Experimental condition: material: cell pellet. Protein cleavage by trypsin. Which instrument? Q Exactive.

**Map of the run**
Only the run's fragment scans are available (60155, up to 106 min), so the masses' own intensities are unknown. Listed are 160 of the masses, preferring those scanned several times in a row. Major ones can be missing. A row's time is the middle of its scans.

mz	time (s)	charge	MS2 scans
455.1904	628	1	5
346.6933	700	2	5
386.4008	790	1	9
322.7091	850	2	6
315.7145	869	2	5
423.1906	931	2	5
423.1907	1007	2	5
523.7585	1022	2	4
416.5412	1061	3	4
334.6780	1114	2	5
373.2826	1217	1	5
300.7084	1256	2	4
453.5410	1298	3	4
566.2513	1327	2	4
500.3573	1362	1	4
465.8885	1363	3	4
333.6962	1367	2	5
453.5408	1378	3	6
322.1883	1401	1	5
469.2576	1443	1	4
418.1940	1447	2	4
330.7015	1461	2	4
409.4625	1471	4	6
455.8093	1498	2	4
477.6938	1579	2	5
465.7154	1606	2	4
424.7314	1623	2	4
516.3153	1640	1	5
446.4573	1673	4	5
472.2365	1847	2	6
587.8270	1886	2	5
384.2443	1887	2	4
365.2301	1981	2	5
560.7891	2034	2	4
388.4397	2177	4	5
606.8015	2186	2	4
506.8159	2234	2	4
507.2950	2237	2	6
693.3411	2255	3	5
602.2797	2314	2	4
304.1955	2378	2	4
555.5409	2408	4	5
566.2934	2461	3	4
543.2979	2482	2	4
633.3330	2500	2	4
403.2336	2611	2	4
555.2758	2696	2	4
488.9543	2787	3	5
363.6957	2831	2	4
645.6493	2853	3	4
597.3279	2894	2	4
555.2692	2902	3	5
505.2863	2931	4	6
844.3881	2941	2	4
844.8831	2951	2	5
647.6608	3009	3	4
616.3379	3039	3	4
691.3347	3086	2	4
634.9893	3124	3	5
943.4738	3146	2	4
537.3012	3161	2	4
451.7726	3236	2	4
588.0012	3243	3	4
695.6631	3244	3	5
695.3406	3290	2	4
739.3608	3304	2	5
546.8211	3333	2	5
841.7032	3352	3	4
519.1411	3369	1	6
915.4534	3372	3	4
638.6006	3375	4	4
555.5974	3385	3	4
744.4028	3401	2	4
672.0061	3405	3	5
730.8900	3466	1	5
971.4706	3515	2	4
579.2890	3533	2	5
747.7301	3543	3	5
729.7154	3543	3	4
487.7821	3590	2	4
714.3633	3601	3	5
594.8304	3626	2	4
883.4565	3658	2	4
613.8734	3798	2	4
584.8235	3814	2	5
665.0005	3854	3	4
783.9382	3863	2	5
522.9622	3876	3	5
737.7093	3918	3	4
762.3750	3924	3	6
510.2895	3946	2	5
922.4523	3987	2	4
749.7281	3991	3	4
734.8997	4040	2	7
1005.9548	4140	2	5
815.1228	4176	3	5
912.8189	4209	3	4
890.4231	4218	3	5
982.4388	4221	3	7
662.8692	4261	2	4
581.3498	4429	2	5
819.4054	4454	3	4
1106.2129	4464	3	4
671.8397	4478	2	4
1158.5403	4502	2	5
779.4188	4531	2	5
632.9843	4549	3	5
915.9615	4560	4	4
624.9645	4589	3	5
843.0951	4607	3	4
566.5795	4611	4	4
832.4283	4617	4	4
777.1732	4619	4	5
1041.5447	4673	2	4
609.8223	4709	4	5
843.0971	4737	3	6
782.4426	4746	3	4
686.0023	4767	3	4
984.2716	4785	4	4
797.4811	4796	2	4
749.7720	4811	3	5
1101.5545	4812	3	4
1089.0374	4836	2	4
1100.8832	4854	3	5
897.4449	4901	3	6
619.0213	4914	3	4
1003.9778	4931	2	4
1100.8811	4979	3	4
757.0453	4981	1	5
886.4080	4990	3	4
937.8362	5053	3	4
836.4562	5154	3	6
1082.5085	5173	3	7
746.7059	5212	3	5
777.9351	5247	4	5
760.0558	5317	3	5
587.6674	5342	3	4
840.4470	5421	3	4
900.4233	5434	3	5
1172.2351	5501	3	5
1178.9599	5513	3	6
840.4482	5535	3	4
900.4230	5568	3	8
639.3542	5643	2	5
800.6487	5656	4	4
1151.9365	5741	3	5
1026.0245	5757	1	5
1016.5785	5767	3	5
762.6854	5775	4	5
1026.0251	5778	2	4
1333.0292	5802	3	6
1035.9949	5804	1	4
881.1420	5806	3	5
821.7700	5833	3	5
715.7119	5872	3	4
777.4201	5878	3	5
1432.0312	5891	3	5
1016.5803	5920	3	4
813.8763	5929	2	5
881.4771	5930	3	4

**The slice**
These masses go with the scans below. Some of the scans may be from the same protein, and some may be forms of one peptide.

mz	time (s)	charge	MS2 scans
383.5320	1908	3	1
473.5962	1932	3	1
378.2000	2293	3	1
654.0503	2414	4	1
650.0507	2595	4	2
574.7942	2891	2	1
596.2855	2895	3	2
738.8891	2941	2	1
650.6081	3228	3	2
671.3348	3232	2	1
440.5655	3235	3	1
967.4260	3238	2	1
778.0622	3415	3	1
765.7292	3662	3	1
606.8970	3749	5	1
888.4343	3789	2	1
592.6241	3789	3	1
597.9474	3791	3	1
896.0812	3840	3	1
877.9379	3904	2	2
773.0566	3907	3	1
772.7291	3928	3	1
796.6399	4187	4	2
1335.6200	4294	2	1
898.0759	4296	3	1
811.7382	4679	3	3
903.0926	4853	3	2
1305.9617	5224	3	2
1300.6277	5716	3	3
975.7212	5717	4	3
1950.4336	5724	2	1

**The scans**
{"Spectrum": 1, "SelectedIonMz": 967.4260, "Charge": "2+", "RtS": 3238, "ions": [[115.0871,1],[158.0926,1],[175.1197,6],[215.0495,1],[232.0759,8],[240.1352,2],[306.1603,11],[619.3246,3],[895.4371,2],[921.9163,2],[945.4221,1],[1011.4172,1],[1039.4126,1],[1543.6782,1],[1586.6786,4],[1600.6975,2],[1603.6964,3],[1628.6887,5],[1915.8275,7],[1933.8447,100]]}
Putative peptide: AC(cam)VPSGASTGEFEALEMR and a sodium ion in place of a proton (+21.982 Da), position not fixed by the fragments [about even, 40%]
What each peak is: 158.09: y1-NH3+; 175.12: y1+; 232.08: b2+; 306.16: y2+; 619.32: y5+; 895.44: y7+; 1011.42: a11+; 1039.41: b11+; 1586.68: y15-NH3+; 1600.70: a16+; 1603.70: y15+; 1628.69: b16+; 1933.84: parent+

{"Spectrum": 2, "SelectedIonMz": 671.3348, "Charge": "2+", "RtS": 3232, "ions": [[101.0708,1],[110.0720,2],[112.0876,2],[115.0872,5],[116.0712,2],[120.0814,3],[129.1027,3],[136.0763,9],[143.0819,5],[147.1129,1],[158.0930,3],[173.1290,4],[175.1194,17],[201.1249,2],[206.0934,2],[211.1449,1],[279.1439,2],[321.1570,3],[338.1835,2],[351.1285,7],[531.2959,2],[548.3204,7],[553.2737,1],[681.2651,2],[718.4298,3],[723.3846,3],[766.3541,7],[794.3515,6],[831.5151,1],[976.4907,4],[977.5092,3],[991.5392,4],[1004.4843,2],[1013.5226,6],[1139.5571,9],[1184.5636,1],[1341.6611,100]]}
Putative peptide: AAADC(cam)IGIPLYR with a sodium ion in place of a proton (+21.982 Da); the site is not settled [highly likely, 90%]
What each peak is: 112.09: imm(R-NH3); 115.09: a2+; 136.08: imm(Y); 143.08: b2+; 158.09: y1-NH3+; 175.12: y1+; 321.16: y2-NH3+; 338.18: y2+; 351.13: b4+; 531.30: y4-NH3+; 548.32: y4+; 681.27: b7+; 718.43: y6+; 766.35: a8+; 794.35: b8+; 831.52: y7+; 976.49: a10+; 991.54: y8+; 1004.48: b10+; 1341.66: parent+

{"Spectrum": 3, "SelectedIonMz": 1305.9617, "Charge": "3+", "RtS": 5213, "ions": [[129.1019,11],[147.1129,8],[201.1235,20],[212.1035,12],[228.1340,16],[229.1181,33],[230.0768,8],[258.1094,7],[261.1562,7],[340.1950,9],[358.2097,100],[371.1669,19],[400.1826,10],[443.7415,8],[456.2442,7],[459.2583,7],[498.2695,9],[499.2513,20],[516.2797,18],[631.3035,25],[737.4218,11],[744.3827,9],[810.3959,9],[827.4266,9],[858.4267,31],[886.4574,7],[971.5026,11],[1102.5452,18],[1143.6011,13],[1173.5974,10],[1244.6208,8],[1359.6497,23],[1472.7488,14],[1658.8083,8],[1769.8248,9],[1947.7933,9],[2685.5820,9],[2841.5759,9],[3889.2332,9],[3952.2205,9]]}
Putative peptide: AVDNVNTLIAEELDGM(ox)DALEQGEIDAAMLNLDGTPNK [almost certain, 99%]
What each peak is: 129.10: y1-H2O+; 147.11: y1+; 201.12: internal LD-CO; 212.10: internal PN; 228.13: internal LN; 229.12: internal LD; 230.08: internal DN; 258.11: internal EQ; 261.16: y2+; 358.21: y3+; 400.18: b4+; 456.24: internal LNLD; 459.26: y4+; 498.27: y5-H2O+; 499.25: b5+; 516.28: y5+; 631.30: y6+; 744.38: y7+; 810.40: b8-NH3+; 827.43: b8+; 858.43: y8+; 971.50: y9+; 1102.55: y10+; 1173.60: y11+; 1244.62: y12+; 1359.65: y13+; 1472.75: y14+; 1658.81: y16+; 1769.82: y17-NH3+

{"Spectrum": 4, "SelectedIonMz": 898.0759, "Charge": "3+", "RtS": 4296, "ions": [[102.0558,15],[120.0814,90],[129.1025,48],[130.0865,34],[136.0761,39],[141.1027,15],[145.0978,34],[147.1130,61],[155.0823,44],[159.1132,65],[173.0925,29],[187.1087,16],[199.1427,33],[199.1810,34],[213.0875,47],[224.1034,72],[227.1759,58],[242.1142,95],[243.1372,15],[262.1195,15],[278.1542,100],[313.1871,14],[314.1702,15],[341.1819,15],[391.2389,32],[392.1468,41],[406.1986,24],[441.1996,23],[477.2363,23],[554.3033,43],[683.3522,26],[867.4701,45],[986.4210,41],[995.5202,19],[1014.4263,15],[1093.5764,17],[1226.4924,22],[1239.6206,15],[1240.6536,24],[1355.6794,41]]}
Putative peptide: ATSVGDEGGFAPDLDNEQALEYIMK with a sodium ion in place of a proton (+21.982 Da) (unlocalised) [about even, 40%]
What each peak is: 102.06: imm(E); 120.08: imm(F); 129.10: y1-H2O+; 130.09: y1-NH3+; 136.08: imm(Y); 145.10: a2+; 147.11: y1+; 155.08: b2-H2O+; 159.11: internal SV-CO; 173.09: b2+; 187.11: internal SV; 213.09: internal PD; 242.11: b3-H2O+; 243.14: internal LE; 262.12: internal GGF; 278.15: y2+; 313.19: internal QAL; 314.17: internal ALE; 341.18: b4-H2O+; 391.24: y3+; 406.20: internal LEY; 441.20: internal PDLD; 477.24: internal ALEY; 554.30: y4+; 683.35: y5+; 867.47: y7+; 986.42: a11+; 995.52: y8+; 1014.43: b11+; 1226.49: b13+

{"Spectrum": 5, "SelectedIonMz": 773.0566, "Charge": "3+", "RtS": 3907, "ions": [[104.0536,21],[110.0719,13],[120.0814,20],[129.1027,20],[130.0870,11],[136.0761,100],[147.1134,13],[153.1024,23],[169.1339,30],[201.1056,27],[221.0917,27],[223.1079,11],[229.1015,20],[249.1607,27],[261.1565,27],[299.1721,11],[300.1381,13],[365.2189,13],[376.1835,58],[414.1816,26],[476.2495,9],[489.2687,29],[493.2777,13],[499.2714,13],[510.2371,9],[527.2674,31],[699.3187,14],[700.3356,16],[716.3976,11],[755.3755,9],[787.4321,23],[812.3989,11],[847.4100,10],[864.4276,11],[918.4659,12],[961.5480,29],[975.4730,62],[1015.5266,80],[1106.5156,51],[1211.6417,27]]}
Putative peptide: YLGGAHTFQMPVPMANIIN(deam)GGK [almost certain, 98%]
What each peak is: 104.05: imm(M); 110.07: imm(H); 120.08: imm(F); 129.10: y1-H2O+; 130.09: y1-NH3+; 136.08: imm(Y); 147.11: y1+; 201.11: internal MP-CO; 229.10: internal MP; 249.16: a2+; 261.16: y3+; 299.17: internal ANI; 300.14: internal PMA; 376.18: y4+; 414.18: internal PMAN; 489.27: y5+; 527.27: internal PMANI; 700.34: b7+; 716.40: y7+; 787.43: y8+; 847.41: b8+; 918.47: y9+; 975.47: b9+; 1015.53: y10+; 1106.52: b10+; 1211.64: y12+

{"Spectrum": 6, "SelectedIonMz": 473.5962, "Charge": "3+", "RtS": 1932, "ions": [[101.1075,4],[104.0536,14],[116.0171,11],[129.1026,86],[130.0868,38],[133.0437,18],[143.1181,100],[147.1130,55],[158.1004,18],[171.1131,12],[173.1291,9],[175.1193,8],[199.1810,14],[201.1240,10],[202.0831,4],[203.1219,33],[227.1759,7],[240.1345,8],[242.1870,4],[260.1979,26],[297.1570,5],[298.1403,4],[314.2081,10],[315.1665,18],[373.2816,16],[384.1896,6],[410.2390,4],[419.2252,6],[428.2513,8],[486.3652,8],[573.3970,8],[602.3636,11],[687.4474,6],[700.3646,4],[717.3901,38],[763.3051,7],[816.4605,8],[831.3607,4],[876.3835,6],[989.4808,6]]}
Putative peptide: GIKEGSC(cam)NSILIK [almost certain, 99%]
What each peak is: 101.11: imm(K); 129.10: y1-H2O+; 130.09: y1-NH3+; 133.04: imm(C(cam)); 143.12: a2+; 147.11: y1+; 171.11: b2+; 173.13: internal SI-CO; 199.18: internal IL-CO; 201.12: internal SI; 202.08: internal NS; 227.18: internal IL; 242.19: y2-H2O+; 260.20: y2+; 297.16: internal KEG-H2O; 314.21: internal SIL; 315.17: internal KEG; 373.28: y3+; 410.24: b4-H2O+; 428.25: b4+; 486.37: y4+; 573.40: y5+; 687.45: y6+

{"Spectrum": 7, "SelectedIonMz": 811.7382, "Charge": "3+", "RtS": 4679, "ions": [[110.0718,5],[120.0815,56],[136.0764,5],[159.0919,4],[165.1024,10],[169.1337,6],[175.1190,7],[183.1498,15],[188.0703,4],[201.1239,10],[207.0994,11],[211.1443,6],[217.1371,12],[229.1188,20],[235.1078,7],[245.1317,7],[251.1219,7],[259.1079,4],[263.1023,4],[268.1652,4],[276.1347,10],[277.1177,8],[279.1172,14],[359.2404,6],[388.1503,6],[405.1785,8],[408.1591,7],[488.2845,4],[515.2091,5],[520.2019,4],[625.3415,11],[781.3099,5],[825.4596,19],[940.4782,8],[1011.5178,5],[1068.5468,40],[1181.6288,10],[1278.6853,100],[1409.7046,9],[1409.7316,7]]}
Putative peptide: IDFQEFMIMPLGADSIHEAIR [almost certain, 99%]
What each peak is: 110.07: imm(H); 120.08: imm(F); 175.12: y1+; 183.15: internal PL-CO; 201.12: a2+; 211.14: internal PL; 217.14: internal MI-CO; 229.12: b2+; 235.11: internal DF-CO; 245.13: internal MI; 251.12: internal FM-CO; 259.11: internal EF-H2O; 263.10: internal DF; 268.17: internal PLG; 276.13: internal FQ; 277.12: internal EF; 279.12: internal FM; 359.24: y3+; 405.18: internal FQE; 408.16: internal EFM; 488.28: y4+; 520.20: internal DFQE; 625.34: y5+; 825.46: y7+; 940.48: y8+; 1011.52: y9+; 1068.55: y10+; 1181.63: y11+; 1278.69: y12+; 1409.73: y13+

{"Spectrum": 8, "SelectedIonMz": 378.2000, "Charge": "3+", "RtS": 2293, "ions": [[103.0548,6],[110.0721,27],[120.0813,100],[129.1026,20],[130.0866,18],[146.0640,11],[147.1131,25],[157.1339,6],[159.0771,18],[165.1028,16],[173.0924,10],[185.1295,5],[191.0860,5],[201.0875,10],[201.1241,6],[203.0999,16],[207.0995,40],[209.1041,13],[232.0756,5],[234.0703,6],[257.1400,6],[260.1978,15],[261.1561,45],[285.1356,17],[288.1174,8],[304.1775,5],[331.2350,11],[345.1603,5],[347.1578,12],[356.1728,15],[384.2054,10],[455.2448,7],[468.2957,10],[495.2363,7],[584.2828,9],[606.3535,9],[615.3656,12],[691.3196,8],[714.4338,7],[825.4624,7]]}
Putative peptide: MSAEVFHALK [almost certain, 99%]
What each peak is: 110.07: imm(H); 120.08: imm(F); 129.10: y1-H2O+; 130.09: y1-NH3+; 147.11: y1+; 157.13: internal AL-CO; 159.08: internal SA; 173.09: internal AE-CO; 185.13: internal AL; 191.09: a2+; 201.09: internal AE; 209.10: internal HA; 257.14: internal FH-CO; 260.20: y2+; 285.14: internal FH; 331.24: y3+; 356.17: internal FHA; 384.21: internal VFH; 455.24: internal VFHA; 468.30: y4+; 615.37: y5+; 714.43: y6+; 825.46: y7-H2O+

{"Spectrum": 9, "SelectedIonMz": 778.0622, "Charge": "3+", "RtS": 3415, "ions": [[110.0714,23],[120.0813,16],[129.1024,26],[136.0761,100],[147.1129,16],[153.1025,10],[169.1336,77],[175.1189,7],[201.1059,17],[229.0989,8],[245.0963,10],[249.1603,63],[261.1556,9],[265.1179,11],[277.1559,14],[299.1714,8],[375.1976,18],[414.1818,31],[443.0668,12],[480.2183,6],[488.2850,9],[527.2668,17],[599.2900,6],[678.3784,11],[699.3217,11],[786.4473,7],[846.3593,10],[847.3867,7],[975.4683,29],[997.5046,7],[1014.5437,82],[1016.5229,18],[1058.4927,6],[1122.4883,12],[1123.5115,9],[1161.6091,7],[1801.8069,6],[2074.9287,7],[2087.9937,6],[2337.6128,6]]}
Relative to scan 5, this peptide measures about 15.02 Da heavier. Recurring here: that scan's b9+, y1+ and y3+.
Putative peptide: YLGGAHTFQM(ox)PVPMANIINGGK [highly likely, 90%]
What each peak is: 110.07: imm(H); 120.08: imm(F); 129.10: y1-H2O+; 136.08: imm(Y); 147.11: y1+; 201.11: internal PM-CO; 229.10: internal PM; 245.10: internal M(ox)P; 249.16: a2+; 261.16: y3+; 277.16: b2+; 299.17: internal ANI; 375.20: y4+; 414.18: internal PMAN; 488.29: y5+; 527.27: internal PMANI; 599.29: b6+; 786.45: y8+; 975.47: b9+; 997.50: y10-NH3+; 1014.54: y10+; 1122.49: b10+

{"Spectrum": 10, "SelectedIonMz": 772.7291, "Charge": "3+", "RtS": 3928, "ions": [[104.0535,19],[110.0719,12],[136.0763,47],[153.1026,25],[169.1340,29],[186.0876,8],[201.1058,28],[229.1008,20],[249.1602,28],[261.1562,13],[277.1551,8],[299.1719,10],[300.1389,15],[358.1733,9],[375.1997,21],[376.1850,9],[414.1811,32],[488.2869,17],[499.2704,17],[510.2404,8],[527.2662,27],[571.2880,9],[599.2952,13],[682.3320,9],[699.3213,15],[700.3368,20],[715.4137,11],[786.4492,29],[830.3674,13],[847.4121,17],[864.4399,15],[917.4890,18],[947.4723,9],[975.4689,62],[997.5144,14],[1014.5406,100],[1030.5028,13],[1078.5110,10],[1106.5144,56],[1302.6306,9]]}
Against scan 5, the neutral mass is about 0.98 Da lighter. Recurring here: scan 5's b7+, b8+, b9+, b10+ and y3+. Moved by the same mass: that scan's y4+ to 375.20, y5+ to 488.29, y7+ to 715.41, y8+ to 786.45, y9+ to 917.49.
Putative peptide: YLGGAHTFQMPVPMANIINGGK [almost certain, 99%]
What each peak is: 104.05: imm(M); 110.07: imm(H); 136.08: imm(Y); 186.09: internal AN; 201.11: internal MP-CO; 229.10: internal MP; 249.16: a2+; 261.16: y3+; 277.16: b2+; 299.17: internal ANI; 300.14: internal PMA; 358.17: y4-NH3+; 375.20: y4+; 414.18: internal PMAN; 488.29: y5+; 527.27: internal PMANI; 599.30: b6+; 682.33: b7-H2O+; 700.34: b7+; 715.41: y7+; 786.45: y8+; 847.41: b8+; 917.49: y9+; 947.47: a9+; 975.47: b9+; 997.51: y10-NH3+; 1014.54: y10+; 1078.51: a10+; 1106.51: b10+; 1302.63: b12+

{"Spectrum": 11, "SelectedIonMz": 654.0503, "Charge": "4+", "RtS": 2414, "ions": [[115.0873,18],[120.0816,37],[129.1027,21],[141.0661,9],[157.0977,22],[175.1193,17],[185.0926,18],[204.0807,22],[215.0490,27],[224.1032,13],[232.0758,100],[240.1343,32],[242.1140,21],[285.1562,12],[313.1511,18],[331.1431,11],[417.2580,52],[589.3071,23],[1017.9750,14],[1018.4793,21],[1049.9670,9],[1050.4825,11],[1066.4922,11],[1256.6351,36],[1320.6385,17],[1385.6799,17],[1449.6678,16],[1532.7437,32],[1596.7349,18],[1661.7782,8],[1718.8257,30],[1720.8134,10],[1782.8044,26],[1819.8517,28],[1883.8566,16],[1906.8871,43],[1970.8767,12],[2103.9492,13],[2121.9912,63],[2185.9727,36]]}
Putative peptide: AC(cam)VPSGASTGEFEALEM(ox)RDGDKNR [almost certain, 99%]
What each peak is: 120.08: imm(F); 157.10: internal PS-CO; 175.12: y1+; 185.09: internal PS; 204.08: a2+; 224.10: internal PSG-H2O; 232.08: b2+; 242.11: internal PSG; 313.15: internal PSGA; 331.14: b3+; 417.26: y3+; 589.31: y5+; 1017.98: y19-CH4SO++; 1018.48: y19-CH4SO++ isotope; 1049.97: y19++; 1256.64: y11-CH4SO+; 1320.64: y11+; 1385.68: y12-CH4SO+; 1449.67: y12+; 1532.74: y13-CH4SO+; 1596.73: y13+; 1661.78: y14-CH4SO+; 1782.80: y15+; 1819.85: y16-CH4SO+; 1883.86: y16+; 1906.89: y17-CH4SO+; 1970.88: y17+; 2185.97: y20+

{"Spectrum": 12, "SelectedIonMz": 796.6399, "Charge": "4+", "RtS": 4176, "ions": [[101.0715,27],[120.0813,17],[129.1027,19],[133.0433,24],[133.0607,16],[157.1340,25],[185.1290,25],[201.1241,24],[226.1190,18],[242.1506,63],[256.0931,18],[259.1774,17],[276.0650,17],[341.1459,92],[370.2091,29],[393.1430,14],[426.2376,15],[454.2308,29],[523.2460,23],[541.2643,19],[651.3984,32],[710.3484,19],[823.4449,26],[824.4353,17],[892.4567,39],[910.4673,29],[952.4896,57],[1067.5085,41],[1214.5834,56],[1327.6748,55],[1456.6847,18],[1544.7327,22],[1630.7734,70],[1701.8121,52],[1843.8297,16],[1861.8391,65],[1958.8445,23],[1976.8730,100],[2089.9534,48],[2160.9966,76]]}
Putative peptide: AGLQPGADISIALDC(cam)ASSELFDEGDRKGYK [almost certain, 99%]
What each peak is: 101.07: a2+; 120.08: imm(F); 129.10: y1-H2O+; 133.04: imm(C(cam)); 157.13: internal IA-CO; 185.13: internal IA; 201.12: internal IS; 226.12: internal QP; 242.15: b3+; 276.07: internal DC(cam); 341.15: internal PGAD; 370.21: b4+; 454.23: internal PGADI; 541.26: internal PGADIS; 651.40: y5+; 710.35: b8+; 892.46: b10-H2O+; 910.47: b10+; 952.49: y8+; 1067.51: y9+; 1214.58: y10+; 1327.67: y11+; 1630.77: y14+; 1701.81: y15+; 1843.83: y16-H2O+; 1861.84: y16+; 1958.84: y17-H2O+; 1976.87: y17+; 2089.95: y18+; 2161.00: y19+

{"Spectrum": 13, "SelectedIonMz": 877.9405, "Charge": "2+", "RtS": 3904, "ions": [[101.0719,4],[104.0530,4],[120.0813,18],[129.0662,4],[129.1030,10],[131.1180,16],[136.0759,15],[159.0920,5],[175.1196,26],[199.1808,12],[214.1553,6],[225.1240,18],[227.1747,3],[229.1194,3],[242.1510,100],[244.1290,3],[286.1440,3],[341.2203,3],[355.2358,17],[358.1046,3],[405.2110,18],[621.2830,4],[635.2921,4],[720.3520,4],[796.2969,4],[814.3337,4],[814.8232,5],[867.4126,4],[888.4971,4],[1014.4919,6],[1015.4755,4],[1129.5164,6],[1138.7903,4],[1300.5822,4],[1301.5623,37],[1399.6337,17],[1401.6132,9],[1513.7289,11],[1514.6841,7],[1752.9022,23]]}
Putative peptide: IQIVGDDFFVTN(deam)TER [almost certain, 98%]
What each peak is: 101.07: imm(Q); 120.08: imm(F); 175.12: y1+; 214.16: a2+; 225.12: b2-NH3+; 242.15: b2+; 341.22: internal QIV; 355.24: b3+; 405.21: y3+; 621.28: y5+; 720.35: y6+; 867.41: y7+; 1014.49: y8+; 1129.52: y9+; 1301.56: y11+; 1513.73: y13+

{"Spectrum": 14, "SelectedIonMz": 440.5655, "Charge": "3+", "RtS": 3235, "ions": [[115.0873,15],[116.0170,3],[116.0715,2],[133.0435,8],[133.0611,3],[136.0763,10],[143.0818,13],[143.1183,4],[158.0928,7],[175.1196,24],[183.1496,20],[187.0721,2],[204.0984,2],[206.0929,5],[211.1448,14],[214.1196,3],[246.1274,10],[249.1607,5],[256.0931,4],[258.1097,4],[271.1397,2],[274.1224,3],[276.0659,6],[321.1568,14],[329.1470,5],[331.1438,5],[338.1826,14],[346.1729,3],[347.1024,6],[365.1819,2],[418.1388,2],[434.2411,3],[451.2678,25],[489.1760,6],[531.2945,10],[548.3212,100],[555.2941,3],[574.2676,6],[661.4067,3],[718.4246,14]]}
Compared with scan 2, the neutral mass is about 21.98 Da lighter. Recurring here: that scan's b2+, y1+, y2+, y4+ and y6+. Moved by the same mass: that scan's b4+ to 329.15.
Putative peptide: AAADC(cam)IGIPLYR [almost certain, 99%]
What each peak is: 115.09: a2+; 133.04: imm(C(cam)); 136.08: imm(Y); 143.08: b2+; 158.09: y1-NH3+; 175.12: y1+; 183.15: internal IP-CO; 187.07: internal AD; 211.14: internal IP; 214.12: b3+; 246.13: internal C(cam)I-CO; 258.11: internal AAD; 274.12: internal C(cam)I; 276.07: internal DC(cam); 321.16: y2-NH3+; 329.15: b4+; 331.14: internal C(cam)IG; 338.18: y2+; 347.10: internal ADC(cam); 418.14: internal AADC(cam); 434.24: y3-NH3+; 451.27: y3+; 489.18: b5+; 531.29: y4-NH3+; 548.32: y4+; 661.41: y5+; 718.42: y6+

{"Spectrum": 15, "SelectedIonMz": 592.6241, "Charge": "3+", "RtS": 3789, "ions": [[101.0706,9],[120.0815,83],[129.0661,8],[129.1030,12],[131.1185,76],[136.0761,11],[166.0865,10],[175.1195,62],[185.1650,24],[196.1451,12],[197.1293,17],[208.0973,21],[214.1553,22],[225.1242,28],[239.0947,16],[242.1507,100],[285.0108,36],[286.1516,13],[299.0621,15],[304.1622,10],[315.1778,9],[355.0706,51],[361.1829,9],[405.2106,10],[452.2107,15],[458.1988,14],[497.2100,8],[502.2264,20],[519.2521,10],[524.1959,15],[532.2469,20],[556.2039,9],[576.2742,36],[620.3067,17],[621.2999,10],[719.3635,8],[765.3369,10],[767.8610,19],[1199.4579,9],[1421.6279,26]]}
Compared with scan 13, the neutral mass is about 20.98 Da heavier. Recurring here: scan 13's b2+, y1+ and y3+.
Putative peptide: IQIVGDDFFVTNTER and a sodium ion in place of a proton (+21.982 Da), position not fixed by the fragments [highly likely, 90%]
What each peak is: 101.07: imm(Q); 120.08: imm(F); 175.12: y1+; 214.16: a2+; 225.12: b2-NH3+; 242.15: b2+; 286.15: y2-H2O+; 304.16: y2+; 405.21: y3+; 502.23: y4-NH3+; 519.25: y4+; 620.31: y5+; 719.36: y6+; 767.86: y13++; 1421.63: y12+

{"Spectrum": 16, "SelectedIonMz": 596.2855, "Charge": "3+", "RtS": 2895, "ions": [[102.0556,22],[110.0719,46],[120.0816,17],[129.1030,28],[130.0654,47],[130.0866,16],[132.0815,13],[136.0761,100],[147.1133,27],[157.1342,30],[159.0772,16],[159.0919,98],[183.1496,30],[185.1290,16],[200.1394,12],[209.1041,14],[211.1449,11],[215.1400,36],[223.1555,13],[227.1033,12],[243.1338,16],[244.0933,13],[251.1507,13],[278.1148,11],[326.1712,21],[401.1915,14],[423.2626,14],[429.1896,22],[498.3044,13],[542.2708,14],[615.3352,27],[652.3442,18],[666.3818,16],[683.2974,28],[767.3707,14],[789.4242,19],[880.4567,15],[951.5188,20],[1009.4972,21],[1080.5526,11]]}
Putative peptide: PLDQNDWEGYAHITK [highly likely, 85%]
What each peak is: 102.06: imm(E); 110.07: imm(H); 129.10: y1-H2O+; 130.09: y1-NH3+; 136.08: imm(Y); 147.11: y1+; 159.09: imm(W); 183.15: a2+; 209.10: internal AH; 211.14: b2+; 215.14: internal IT; 223.16: internal HI-CO; 244.09: internal DQ; 251.15: internal HI; 326.17: b3+; 429.19: internal GYAH; 498.30: y4+; 683.30: b6+; 789.42: y7+

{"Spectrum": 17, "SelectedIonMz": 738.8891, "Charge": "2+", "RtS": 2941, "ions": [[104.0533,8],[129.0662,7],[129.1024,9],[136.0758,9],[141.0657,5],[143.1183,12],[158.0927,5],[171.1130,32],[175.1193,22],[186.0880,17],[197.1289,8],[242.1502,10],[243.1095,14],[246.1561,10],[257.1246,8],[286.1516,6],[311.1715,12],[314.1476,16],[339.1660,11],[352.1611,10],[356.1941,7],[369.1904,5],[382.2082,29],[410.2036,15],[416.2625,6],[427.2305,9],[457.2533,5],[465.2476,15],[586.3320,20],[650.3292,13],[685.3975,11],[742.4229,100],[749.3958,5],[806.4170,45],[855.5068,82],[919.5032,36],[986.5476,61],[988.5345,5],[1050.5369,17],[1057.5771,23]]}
Putative peptide: LGANAMLGVSM(ox)AVAR [almost certain, 99%]
What each peak is: 104.05: imm(M); 143.12: a2+; 158.09: y1-NH3+; 171.11: b2+; 175.12: y1+; 242.15: b3+; 243.11: internal GAN; 246.16: y2+; 257.12: internal ANA; 314.15: internal GANA; 339.17: b4-NH3+; 356.19: b4+; 410.20: b5-NH3+; 416.26: y4+; 427.23: b5+; 586.33: y6-CH4SO+; 650.33: y6+; 685.40: y7-CH4SO+; 742.42: y8-CH4SO+; 749.40: y7+; 806.42: y8+; 855.51: y9-CH4SO+; 919.50: y9+; 986.55: y10-CH4SO+; 1050.54: y10+; 1057.58: y11-CH4SO+

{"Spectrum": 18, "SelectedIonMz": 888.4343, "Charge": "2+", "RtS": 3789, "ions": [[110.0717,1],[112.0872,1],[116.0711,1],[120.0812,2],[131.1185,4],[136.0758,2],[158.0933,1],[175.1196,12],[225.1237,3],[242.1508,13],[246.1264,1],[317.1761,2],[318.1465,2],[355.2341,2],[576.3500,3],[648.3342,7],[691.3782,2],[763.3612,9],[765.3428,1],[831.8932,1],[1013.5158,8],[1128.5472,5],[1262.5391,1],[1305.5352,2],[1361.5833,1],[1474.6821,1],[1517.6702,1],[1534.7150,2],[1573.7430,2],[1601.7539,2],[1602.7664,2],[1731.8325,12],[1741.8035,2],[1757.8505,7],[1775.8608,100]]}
Putative peptide: IQIVGDDFFVTNTER with a sodium ion in place of a proton (+21.982 Da); the site is not settled [about even, 40%]
What each peak is: 112.09: imm(R-NH3); 120.08: imm(F); 158.09: y1-NH3+; 175.12: y1+; 225.12: b2-NH3+; 242.15: b2+; 355.23: b3+; 648.33: b6+; 763.36: b7+; 831.89: y14++; 1013.52: y8+; 1128.55: y9+; 1305.54: y11-NH3+; 1534.72: y13+; 1601.75: b14+; 1602.77: b14+ isotope; 1775.86: parent+

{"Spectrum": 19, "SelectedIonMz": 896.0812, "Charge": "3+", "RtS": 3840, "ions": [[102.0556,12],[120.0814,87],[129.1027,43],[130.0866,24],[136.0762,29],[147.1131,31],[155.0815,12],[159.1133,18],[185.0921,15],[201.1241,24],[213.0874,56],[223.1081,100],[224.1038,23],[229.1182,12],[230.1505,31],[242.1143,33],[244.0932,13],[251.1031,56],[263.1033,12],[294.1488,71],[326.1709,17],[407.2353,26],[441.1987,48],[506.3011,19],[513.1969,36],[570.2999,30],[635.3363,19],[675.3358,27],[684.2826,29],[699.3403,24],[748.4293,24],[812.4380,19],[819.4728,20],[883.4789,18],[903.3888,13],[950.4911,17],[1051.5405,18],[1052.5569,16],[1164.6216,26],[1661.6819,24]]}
Putative peptide: ATSVGDEGGFAPDLDNEQALEYIM(ox)K [highly likely, 90%]
What each peak is: 102.06: imm(E); 120.08: imm(F); 129.10: y1-H2O+; 130.09: y1-NH3+; 136.08: imm(Y); 147.11: y1+; 155.08: b2-H2O+; 230.15: y2-CH4SO+; 242.11: b3-H2O+; 244.09: internal EGG; 294.15: y2+; 326.17: internal PDL; 407.24: y3+; 441.20: internal PDLD; 506.30: y4-CH4SO+; 570.30: y4+; 684.28: internal PDLDNE; 699.34: y5+; 748.43: y6-CH4SO+; 812.44: y6+; 883.48: y7+; 903.39: b10-H2O+

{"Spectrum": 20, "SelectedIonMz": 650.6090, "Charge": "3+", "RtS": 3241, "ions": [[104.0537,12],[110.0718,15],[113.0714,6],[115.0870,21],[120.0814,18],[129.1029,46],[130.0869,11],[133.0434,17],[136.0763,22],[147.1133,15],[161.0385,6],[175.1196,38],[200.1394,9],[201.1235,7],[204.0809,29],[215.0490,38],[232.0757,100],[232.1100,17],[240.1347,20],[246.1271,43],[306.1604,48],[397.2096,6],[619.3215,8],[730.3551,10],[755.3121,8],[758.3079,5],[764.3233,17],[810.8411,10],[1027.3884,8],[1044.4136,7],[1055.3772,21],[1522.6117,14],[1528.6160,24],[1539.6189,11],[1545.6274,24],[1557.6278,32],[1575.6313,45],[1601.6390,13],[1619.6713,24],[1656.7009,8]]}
Putative peptide: AC(cam)VPSGASTGEFEALEMR with a calcium ion in place of two protons (+37.947 Da); the site is not settled [about even, 40%]
What each peak is: 104.05: imm(M); 120.08: imm(F); 133.04: imm(C(cam)); 175.12: y1+; 204.08: a2+; 232.08: b2+; 306.16: y2+; 619.32: y5+; 730.36: y6-H2O+; 1027.39: a11+; 1044.41: y8-H2O+; 1055.38: b11+; 1522.61: y14+; 1601.64: y15-H2O+; 1619.67: y15+

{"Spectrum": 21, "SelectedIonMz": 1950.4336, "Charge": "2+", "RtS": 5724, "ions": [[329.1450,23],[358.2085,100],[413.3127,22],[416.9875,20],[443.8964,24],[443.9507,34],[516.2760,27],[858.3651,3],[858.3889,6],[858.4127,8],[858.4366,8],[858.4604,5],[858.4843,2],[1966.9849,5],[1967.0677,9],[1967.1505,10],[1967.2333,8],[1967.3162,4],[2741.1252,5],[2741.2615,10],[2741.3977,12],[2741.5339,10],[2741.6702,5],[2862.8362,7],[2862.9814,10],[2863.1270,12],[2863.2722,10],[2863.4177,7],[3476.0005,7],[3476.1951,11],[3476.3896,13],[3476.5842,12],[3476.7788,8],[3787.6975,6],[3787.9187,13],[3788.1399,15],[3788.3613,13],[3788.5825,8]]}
Relative to scan 3, the neutral mass is about 16.01 Da lighter. The peaks in common include scan 3's y3+, y5+ and y8+.
Putative peptide: AVDNVNTLIAEELDGMDALEQGEIDAAMLNLDGTPNK [about even, 60%]
What each peak is: 329.15: internal VDN; 358.21: y3+; 516.28: y5+; 858.44: y8+

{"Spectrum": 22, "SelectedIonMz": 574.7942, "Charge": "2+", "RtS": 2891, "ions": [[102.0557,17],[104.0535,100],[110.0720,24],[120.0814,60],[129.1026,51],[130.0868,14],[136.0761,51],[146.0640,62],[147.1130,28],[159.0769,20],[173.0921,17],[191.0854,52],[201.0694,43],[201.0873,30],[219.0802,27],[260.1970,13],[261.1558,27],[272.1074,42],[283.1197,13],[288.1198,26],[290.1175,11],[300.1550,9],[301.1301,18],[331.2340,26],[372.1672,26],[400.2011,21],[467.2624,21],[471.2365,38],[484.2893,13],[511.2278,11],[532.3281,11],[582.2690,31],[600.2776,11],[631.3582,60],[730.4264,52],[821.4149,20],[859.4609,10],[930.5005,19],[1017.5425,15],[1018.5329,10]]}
Relative to scan 8, this peptide measures about 16.00 Da heavier. The peaks in common include that scan's y1+, y2+ and y3+. Shifted by that mass: scan 8's y4+ to 484.29, y5+ to 631.36, y6+ to 730.43.
Putative peptide: MSAEVFH(ox)ALK [highly likely, 90%]
What each peak is: 102.06: imm(E); 104.05: imm(M); 110.07: imm(H); 120.08: imm(F); 129.10: y1-H2O+; 130.09: y1-NH3+; 147.11: y1+; 159.08: internal SA; 173.09: internal AE-CO; 191.09: a2+; 201.07: b2-H2O+; 201.09: internal AE; 219.08: b2+; 260.20: y2+; 272.11: b3-H2O+; 288.12: internal SAE; 290.12: b3+; 300.16: internal AEV; 301.13: internal FH(ox); 331.23: y3+; 372.17: internal FH(ox)A; 400.20: internal VFH(ox); 467.26: y4-NH3+; 471.24: internal VFH(ox)A; 484.29: y4+; 631.36: y5+; 730.43: y6+; 859.46: y7+; 930.50: y8+; 1017.54: y9+

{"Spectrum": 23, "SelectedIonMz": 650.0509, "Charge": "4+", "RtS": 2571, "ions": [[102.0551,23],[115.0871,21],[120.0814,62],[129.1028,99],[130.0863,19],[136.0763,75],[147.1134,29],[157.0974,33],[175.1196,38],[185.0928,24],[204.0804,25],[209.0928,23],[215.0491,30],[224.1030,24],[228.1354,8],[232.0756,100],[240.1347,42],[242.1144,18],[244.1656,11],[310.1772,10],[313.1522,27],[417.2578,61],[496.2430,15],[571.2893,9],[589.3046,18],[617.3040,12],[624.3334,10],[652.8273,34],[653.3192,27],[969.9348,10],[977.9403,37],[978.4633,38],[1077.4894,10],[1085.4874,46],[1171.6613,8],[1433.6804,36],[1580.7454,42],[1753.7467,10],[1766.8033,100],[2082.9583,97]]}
Against scan 11, this peptide measures about 16.00 Da lighter. Shared peaks include scan 11's b2+, y1+, y3+ and y5+. Shifted by that mass: scan 11's y12+ to 1433.68, y13+ to 1580.75, y15+ to 1766.80.
Putative peptide: AC(cam)VPSGASTGEFEALEMRDGDKNR [almost certain, 99%]
What each peak is: 102.06: imm(E); 120.08: imm(F); 157.10: internal PS-CO; 175.12: y1+; 185.09: internal PS; 204.08: a2+; 224.10: internal PSG-H2O; 232.08: b2+; 242.11: internal PSG; 313.15: internal PSGA; 417.26: y3+; 496.24: y8++; 571.29: y5-H2O+; 589.30: y5+; 617.30: y10++; 652.83: y11++; 977.94: y17++; 1085.49: y20++; 1433.68: y12+; 1580.75: y13+; 1766.80: y15+; 2082.96: y19+

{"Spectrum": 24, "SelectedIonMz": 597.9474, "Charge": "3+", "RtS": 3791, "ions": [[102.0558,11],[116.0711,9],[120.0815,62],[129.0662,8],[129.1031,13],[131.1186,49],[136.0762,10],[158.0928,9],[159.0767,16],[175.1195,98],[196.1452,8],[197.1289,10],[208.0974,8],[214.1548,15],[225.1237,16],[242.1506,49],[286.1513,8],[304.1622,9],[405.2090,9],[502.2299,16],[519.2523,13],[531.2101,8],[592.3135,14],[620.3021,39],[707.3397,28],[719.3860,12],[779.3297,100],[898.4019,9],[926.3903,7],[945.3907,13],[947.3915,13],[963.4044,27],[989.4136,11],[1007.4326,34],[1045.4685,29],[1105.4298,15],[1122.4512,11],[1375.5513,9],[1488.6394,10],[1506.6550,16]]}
Relative to scan 15, the neutral mass is about 15.97 Da heavier. Shared peaks include that scan's b2+, y1+, y2+, y3+, y4+ and y5+.
Putative peptide: IQIVGDDFFVTNTER with a calcium ion in place of two protons (+37.947 Da) (unlocalised) [highly likely, 90%]
What each peak is: 102.06: imm(E); 120.08: imm(F); 158.09: y1-NH3+; 175.12: y1+; 214.15: a2+; 225.12: b2-NH3+; 242.15: b2+; 286.15: y2-H2O+; 304.16: y2+; 405.21: y3+; 502.23: y4-NH3+; 519.25: y4+; 620.30: y5+; 779.33: b7+; 898.40: a8+; 926.39: b8+

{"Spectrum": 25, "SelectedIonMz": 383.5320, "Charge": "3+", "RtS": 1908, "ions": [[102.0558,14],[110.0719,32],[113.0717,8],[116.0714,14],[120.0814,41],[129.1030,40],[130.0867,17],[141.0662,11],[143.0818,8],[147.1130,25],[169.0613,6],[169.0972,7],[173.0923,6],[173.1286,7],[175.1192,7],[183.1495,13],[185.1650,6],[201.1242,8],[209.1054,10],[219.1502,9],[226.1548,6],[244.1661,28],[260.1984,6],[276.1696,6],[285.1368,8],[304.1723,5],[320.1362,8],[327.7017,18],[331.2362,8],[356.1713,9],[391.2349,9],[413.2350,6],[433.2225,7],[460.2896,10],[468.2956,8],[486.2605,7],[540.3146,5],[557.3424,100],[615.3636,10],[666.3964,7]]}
The same neutral mass as scan 22, in a different charge state, but 16 min earlier. A modification may sit on another residue here, which would move the fragments between the two sites. The peaks in common include that scan's y1+, y2+ and y3+.
Putative peptide: M(ox)SAEVFHALK [almost certain, 99%]
What each peak is: 102.06: imm(E); 110.07: imm(H); 120.08: imm(F); 129.10: y1-H2O+; 130.09: y1-NH3+; 147.11: y1+; 260.20: y2+; 331.24: y3+; 356.17: internal FHA; 413.24: y7-H2O++; 468.30: y4+; 615.36: y5+

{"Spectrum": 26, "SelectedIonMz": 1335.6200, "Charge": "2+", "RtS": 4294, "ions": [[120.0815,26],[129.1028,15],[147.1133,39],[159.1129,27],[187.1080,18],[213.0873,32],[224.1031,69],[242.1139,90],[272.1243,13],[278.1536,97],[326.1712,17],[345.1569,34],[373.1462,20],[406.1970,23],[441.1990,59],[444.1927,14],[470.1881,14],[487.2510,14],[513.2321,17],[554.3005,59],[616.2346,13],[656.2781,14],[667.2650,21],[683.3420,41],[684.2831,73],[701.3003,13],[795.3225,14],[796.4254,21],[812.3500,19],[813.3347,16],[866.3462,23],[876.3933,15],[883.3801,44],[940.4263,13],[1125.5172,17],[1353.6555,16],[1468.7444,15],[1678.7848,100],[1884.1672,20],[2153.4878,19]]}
Compared with scan 19, the neutral mass is about 16.00 Da lighter. Shared peaks include scan 19's y1+. Moved by the same mass: that scan's y2+ to 278.15, y4+ to 554.30, y5+ to 683.34, y6+ to 796.43.
Putative peptide: ATSVGDEGGFAPDLDNEQALEYIMK [highly likely, 90%]
What each peak is: 120.08: imm(F); 129.10: y1-H2O+; 147.11: y1+; 159.11: internal SV-CO; 187.11: internal SV; 213.09: internal PD; 242.11: b3-H2O+; 272.12: internal VGD; 278.15: y2+; 326.17: internal PDL; 406.20: internal LEY; 441.20: internal PDLD; 513.23: b6-H2O+; 554.30: y4+; 683.34: y5+; 684.28: internal PDLDNE; 796.43: y6+; 1678.78: y14+

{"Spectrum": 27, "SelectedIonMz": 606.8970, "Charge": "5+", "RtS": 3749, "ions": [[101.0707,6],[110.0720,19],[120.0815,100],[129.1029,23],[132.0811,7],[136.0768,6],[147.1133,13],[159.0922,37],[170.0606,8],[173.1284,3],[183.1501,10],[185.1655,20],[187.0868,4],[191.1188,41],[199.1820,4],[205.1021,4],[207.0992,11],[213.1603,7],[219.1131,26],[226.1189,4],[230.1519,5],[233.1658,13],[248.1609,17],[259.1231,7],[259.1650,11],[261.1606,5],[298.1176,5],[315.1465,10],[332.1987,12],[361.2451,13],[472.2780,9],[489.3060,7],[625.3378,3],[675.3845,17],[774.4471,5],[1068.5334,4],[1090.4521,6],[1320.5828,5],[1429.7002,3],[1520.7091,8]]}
Putative peptide: HSDNKIDFQEFMIM(ox)PLGADSIHEAIR [less likely, 35%]; alternatively HSDNKIDFQEFM(ox)IMPLGADSIHEAIR [less likely, 25%]
What each peak is under the best match: 101.07: imm(Q); 110.07: imm(H); 120.08: imm(F); 625.34: y5+; 1068.53: y10+
Apparently also in the isolation window: AFIVTDKYLHDC(cam)GMVWQLTK, charge 4, m/z 607.06; its peaks: 147.11: y1+; 219.11: b2+; 248.16: y2+; 332.20: b3+; 361.25: y3+; 489.31: y4+; 675.38: y5+; 774.45: y6+

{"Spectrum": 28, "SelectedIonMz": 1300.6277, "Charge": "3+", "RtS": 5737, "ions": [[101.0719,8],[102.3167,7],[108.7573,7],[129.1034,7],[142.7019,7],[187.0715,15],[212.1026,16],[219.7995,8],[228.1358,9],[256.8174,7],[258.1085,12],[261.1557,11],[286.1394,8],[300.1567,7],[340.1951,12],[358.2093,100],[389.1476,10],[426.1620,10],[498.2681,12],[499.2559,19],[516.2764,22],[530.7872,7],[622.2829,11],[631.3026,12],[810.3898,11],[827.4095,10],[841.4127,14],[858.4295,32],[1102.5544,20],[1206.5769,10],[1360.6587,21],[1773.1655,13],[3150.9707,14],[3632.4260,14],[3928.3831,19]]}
Compared with scan 3, this peptide measures about 16.00 Da lighter. Recurring here: scan 3's b5+, y2+, y3+, y5+, y6+, y8+ and y10+.
Putative peptide: AVDNVNTLIAEELDGMDALEQGEIDAAMLNLDGTPNK [highly likely, 90%]
What each peak is: 101.07: imm(Q); 129.10: y1-H2O+; 187.07: internal DA; 212.10: internal PN; 228.14: internal LN; 258.11: internal EQ; 261.16: y2+; 286.14: b3+; 300.16: internal DAL; 340.20: y3-H2O+; 358.21: y3+; 389.15: internal DAAM; 498.27: y5-H2O+; 499.26: b5+; 516.28: y5+; 631.30: y6+; 810.39: b8-NH3+; 858.43: y8+; 1102.55: y10+

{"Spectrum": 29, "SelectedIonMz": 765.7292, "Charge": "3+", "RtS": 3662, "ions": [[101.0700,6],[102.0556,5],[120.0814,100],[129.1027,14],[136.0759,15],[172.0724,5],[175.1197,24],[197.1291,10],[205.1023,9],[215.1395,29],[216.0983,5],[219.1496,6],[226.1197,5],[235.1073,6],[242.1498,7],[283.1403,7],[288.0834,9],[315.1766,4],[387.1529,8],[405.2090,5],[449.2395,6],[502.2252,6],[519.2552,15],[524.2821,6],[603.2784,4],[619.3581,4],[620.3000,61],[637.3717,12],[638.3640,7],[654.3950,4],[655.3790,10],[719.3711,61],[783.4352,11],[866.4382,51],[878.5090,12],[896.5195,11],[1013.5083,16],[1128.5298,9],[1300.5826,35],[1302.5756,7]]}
Relative to scan 24, this peptide measures about 503.35 Da heavier. Shared peaks include scan 24's y1+, y3+, y4+ and y5+.
Putative peptide: ELGNKIQIVGDDFFVTNTER [almost certain, 99%]
What each peak is: 101.07: imm(Q); 102.06: a1+; 120.08: imm(F); 172.07: internal GN; 175.12: y1+; 215.14: a2+; 216.10: internal TN; 242.15: internal IQ; 288.08: internal GDD; 387.15: internal VGDD; 405.21: y3+; 502.23: y4-NH3+; 519.26: y4+; 524.28: b5-H2O+; 603.28: y5-NH3+; 620.30: y5+; 637.37: b6-H2O+; 655.38: b6+; 719.37: y6+; 783.44: b7+; 866.44: y7+; 878.51: b8-H2O+; 896.52: b8+; 1013.51: y8+; 1128.53: y9+; 1300.58: y11+

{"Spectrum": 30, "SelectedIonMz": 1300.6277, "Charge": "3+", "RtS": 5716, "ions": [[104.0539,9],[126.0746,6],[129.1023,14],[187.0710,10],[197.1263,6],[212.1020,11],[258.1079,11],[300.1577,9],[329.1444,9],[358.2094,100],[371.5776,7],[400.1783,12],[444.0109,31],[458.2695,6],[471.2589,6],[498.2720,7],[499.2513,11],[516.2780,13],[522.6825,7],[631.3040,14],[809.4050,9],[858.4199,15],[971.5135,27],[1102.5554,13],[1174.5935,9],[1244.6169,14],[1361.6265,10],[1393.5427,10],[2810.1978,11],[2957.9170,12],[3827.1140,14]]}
The same precursor as scan 28 and at about the same time. The peaks in common include scan 28's b5+, y3+, y5+, y6+ and y10+.
Putative peptide: AVDNVNTLIAEELDGMDALEQGEIDAAMLNLDGTPNK [highly likely, 90%]
What each peak is: 104.05: imm(M); 129.10: y1-H2O+; 187.07: internal DA; 212.10: internal PN; 258.11: internal EQ; 300.16: internal DAL; 329.14: internal VDN; 358.21: y3+; 400.18: b4+; 471.26: a5+; 498.27: y5-H2O+; 499.25: b5+; 516.28: y5+; 631.30: y6+; 971.51: y9+; 1102.56: y10+; 1244.62: y12+

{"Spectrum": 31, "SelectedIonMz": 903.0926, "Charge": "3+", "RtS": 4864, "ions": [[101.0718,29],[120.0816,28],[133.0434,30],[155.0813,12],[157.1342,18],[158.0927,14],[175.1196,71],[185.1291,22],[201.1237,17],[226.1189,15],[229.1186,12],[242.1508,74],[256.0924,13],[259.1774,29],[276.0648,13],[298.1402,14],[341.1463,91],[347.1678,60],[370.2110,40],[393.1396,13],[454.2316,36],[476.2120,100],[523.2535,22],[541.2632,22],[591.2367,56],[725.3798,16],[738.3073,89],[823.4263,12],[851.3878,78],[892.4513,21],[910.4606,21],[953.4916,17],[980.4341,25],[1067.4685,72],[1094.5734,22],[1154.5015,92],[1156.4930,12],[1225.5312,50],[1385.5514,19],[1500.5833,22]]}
Compared with scan 12, this peptide measures about 476.27 Da lighter. The peaks in common include scan 12's b3+, b4+ and b10+. Shifted by that mass: scan 12's y5+ to 175.12 (y1+ here), y8+ to 476.21 (y4+ here), y9+ to 591.24 (y5+ here), y10+ to 738.31 (y6+ here), y11+ to 851.39 (y7+ here).
Putative peptide: AGLQPGADISIALDC(cam)ASSELFDEGDR [almost certain, 99%]
What each peak is: 101.07: a2+; 120.08: imm(F); 133.04: imm(C(cam)); 155.08: internal PG; 157.13: internal IA-CO; 158.09: y1-NH3+; 175.12: y1+; 185.13: internal IA; 201.12: internal IS; 226.12: internal QP; 229.12: internal DI; 242.15: b3+; 276.06: internal DC(cam); 341.15: internal PGAD; 347.17: y3+; 370.21: b4+; 454.23: internal PGADI; 476.21: y4+; 541.26: internal PGADIS; 591.24: y5+; 738.31: y6+; 823.43: b9+; 851.39: y7+; 892.45: b10-H2O+; 910.46: b10+; 980.43: y8+; 1067.47: y9+; 1094.57: b12+; 1154.50: y10+; 1225.53: y11+; 1385.55: y12+; 1500.58: y13+

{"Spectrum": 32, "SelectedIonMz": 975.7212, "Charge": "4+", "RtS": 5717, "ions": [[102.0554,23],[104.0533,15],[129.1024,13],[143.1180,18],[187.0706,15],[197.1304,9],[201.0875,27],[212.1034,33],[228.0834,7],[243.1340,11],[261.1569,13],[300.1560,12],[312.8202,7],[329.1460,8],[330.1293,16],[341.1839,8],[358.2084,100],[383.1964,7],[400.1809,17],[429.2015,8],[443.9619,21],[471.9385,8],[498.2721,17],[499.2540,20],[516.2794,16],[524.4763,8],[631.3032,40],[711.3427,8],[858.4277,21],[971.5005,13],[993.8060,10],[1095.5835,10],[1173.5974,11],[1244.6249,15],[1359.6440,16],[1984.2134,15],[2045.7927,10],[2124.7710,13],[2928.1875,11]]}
Same neutral mass as scan 28, in a different charge state and at about the same time. Recurring here: that scan's b5+, y2+, y3+, y5+, y6+ and y8+.
Putative peptide: AVDNVNTLIAEELDGMDALEQGEIDAAMLNLDGTPNK [highly likely, 90%]
What each peak is: 102.06: imm(E); 104.05: imm(M); 129.10: y1-H2O+; 143.12: a2+; 187.07: internal DA; 201.09: internal AE; 212.10: internal PN; 243.13: internal EL; 261.16: y2+; 300.16: internal DAL; 329.15: internal VDN; 330.13: internal AEE; 341.18: y3-NH3+; 358.21: y3+; 400.18: b4+; 498.27: y5-H2O+; 499.25: b5+; 516.28: y5+; 631.30: y6+; 858.43: y8+; 971.50: y9+; 1173.60: y11+; 1244.62: y12+; 1359.64: y13+

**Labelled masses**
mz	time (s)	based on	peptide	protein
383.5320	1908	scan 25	M(ox)SAEVFHALK	eno
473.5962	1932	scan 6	GIKEGSC(cam)NSILIK	eno
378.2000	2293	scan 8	MSAEVFHALK	eno
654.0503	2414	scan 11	AC(cam)VPSGASTGEFEALEM(ox)RDGDKNR	eno
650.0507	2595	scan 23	AC(cam)VPSGASTGEFEALEMRDGDKNR	eno
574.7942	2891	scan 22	MSAEVFH(ox)ALK	eno
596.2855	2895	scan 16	PLDQNDWEGYAHITK	eno
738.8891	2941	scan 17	LGANAMLGVSM(ox)AVAR	eno
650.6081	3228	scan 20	AC(cam)VPSGASTGEFEALEMR + a calcium ion in place of two protons (+37.947 Da) (site open) (only a guess)	eno, if the peptide is right
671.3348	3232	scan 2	AAADC(cam)IGIPLYR with a sodium ion in place of a proton (+21.982 Da); the site is not settled	eno
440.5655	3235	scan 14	AAADC(cam)IGIPLYR	eno
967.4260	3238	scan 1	AC(cam)VPSGASTGEFEALEMR with a sodium ion in place of a proton (+21.982 Da) (unlocalised) (only a guess)	eno, if the peptide is right
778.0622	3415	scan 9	YLGGAHTFQM(ox)PVPMANIINGGK	eno
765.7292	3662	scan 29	ELGNKIQIVGDDFFVTNTER	eno
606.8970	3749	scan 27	HSDNKIDFQEFMIM(ox)PLGADSIHEAIR (only a guess)	eno, if the peptide is right
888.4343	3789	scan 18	IQIVGDDFFVTNTER with a sodium ion in place of a proton (+21.982 Da) (unlocalised) (only a guess)	eno, if the peptide is right
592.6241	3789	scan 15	IQIVGDDFFVTNTER plus a sodium ion in place of a proton (+21.982 Da), site not determined	eno
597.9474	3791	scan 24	IQIVGDDFFVTNTER and a calcium ion in place of two protons (+37.947 Da), position not fixed by the fragments	eno
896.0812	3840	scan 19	ATSVGDEGGFAPDLDNEQALEYIM(ox)K	eno
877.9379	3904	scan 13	IQIVGDDFFVTN(deam)TER	eno
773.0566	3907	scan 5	YLGGAHTFQMPVPMANIIN(deam)GGK	eno
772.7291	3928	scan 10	YLGGAHTFQMPVPMANIINGGK	eno
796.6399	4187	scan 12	AGLQPGADISIALDC(cam)ASSELFDEGDRKGYK	eno
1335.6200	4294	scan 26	ATSVGDEGGFAPDLDNEQALEYIMK	eno
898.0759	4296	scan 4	ATSVGDEGGFAPDLDNEQALEYIMK plus a sodium ion in place of a proton (+21.982 Da), site not determined (only a guess)	eno, if the peptide is right
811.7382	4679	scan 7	IDFQEFMIMPLGADSIHEAIR	eno
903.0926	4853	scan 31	AGLQPGADISIALDC(cam)ASSELFDEGDR	eno
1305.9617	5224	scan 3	AVDNVNTLIAEELDGM(ox)DALEQGEIDAAMLNLDGTPNK	eno
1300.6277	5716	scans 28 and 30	AVDNVNTLIAEELDGMDALEQGEIDAAMLNLDGTPNK	eno
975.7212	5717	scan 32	AVDNVNTLIAEELDGMDALEQGEIDAAMLNLDGTPNK	eno
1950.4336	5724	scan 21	AVDNVNTLIAEELDGMDALEQGEIDAAMLNLDGTPNK (uncertain)	eno, if the peptide is right

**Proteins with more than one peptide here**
- Scans 2, 3, 5, 6, 7, 8, 9, 10, 11, 12, 13, 14, 15, 16, 17, 19, 22, 23, 24, 25, 26, 28, 29, 30, 31 and 32: 14 peptides of Enolase (eno, A0A0B7GTE7, Treponema phagedenis). These scans cover residues 35-58, 67-103, 106-154, 160-190, 199-223, 228-257, 291-325 and 329-341 of its 432 residues. Scans 1, 4, 18, 20, 21 and 27 may belong here too.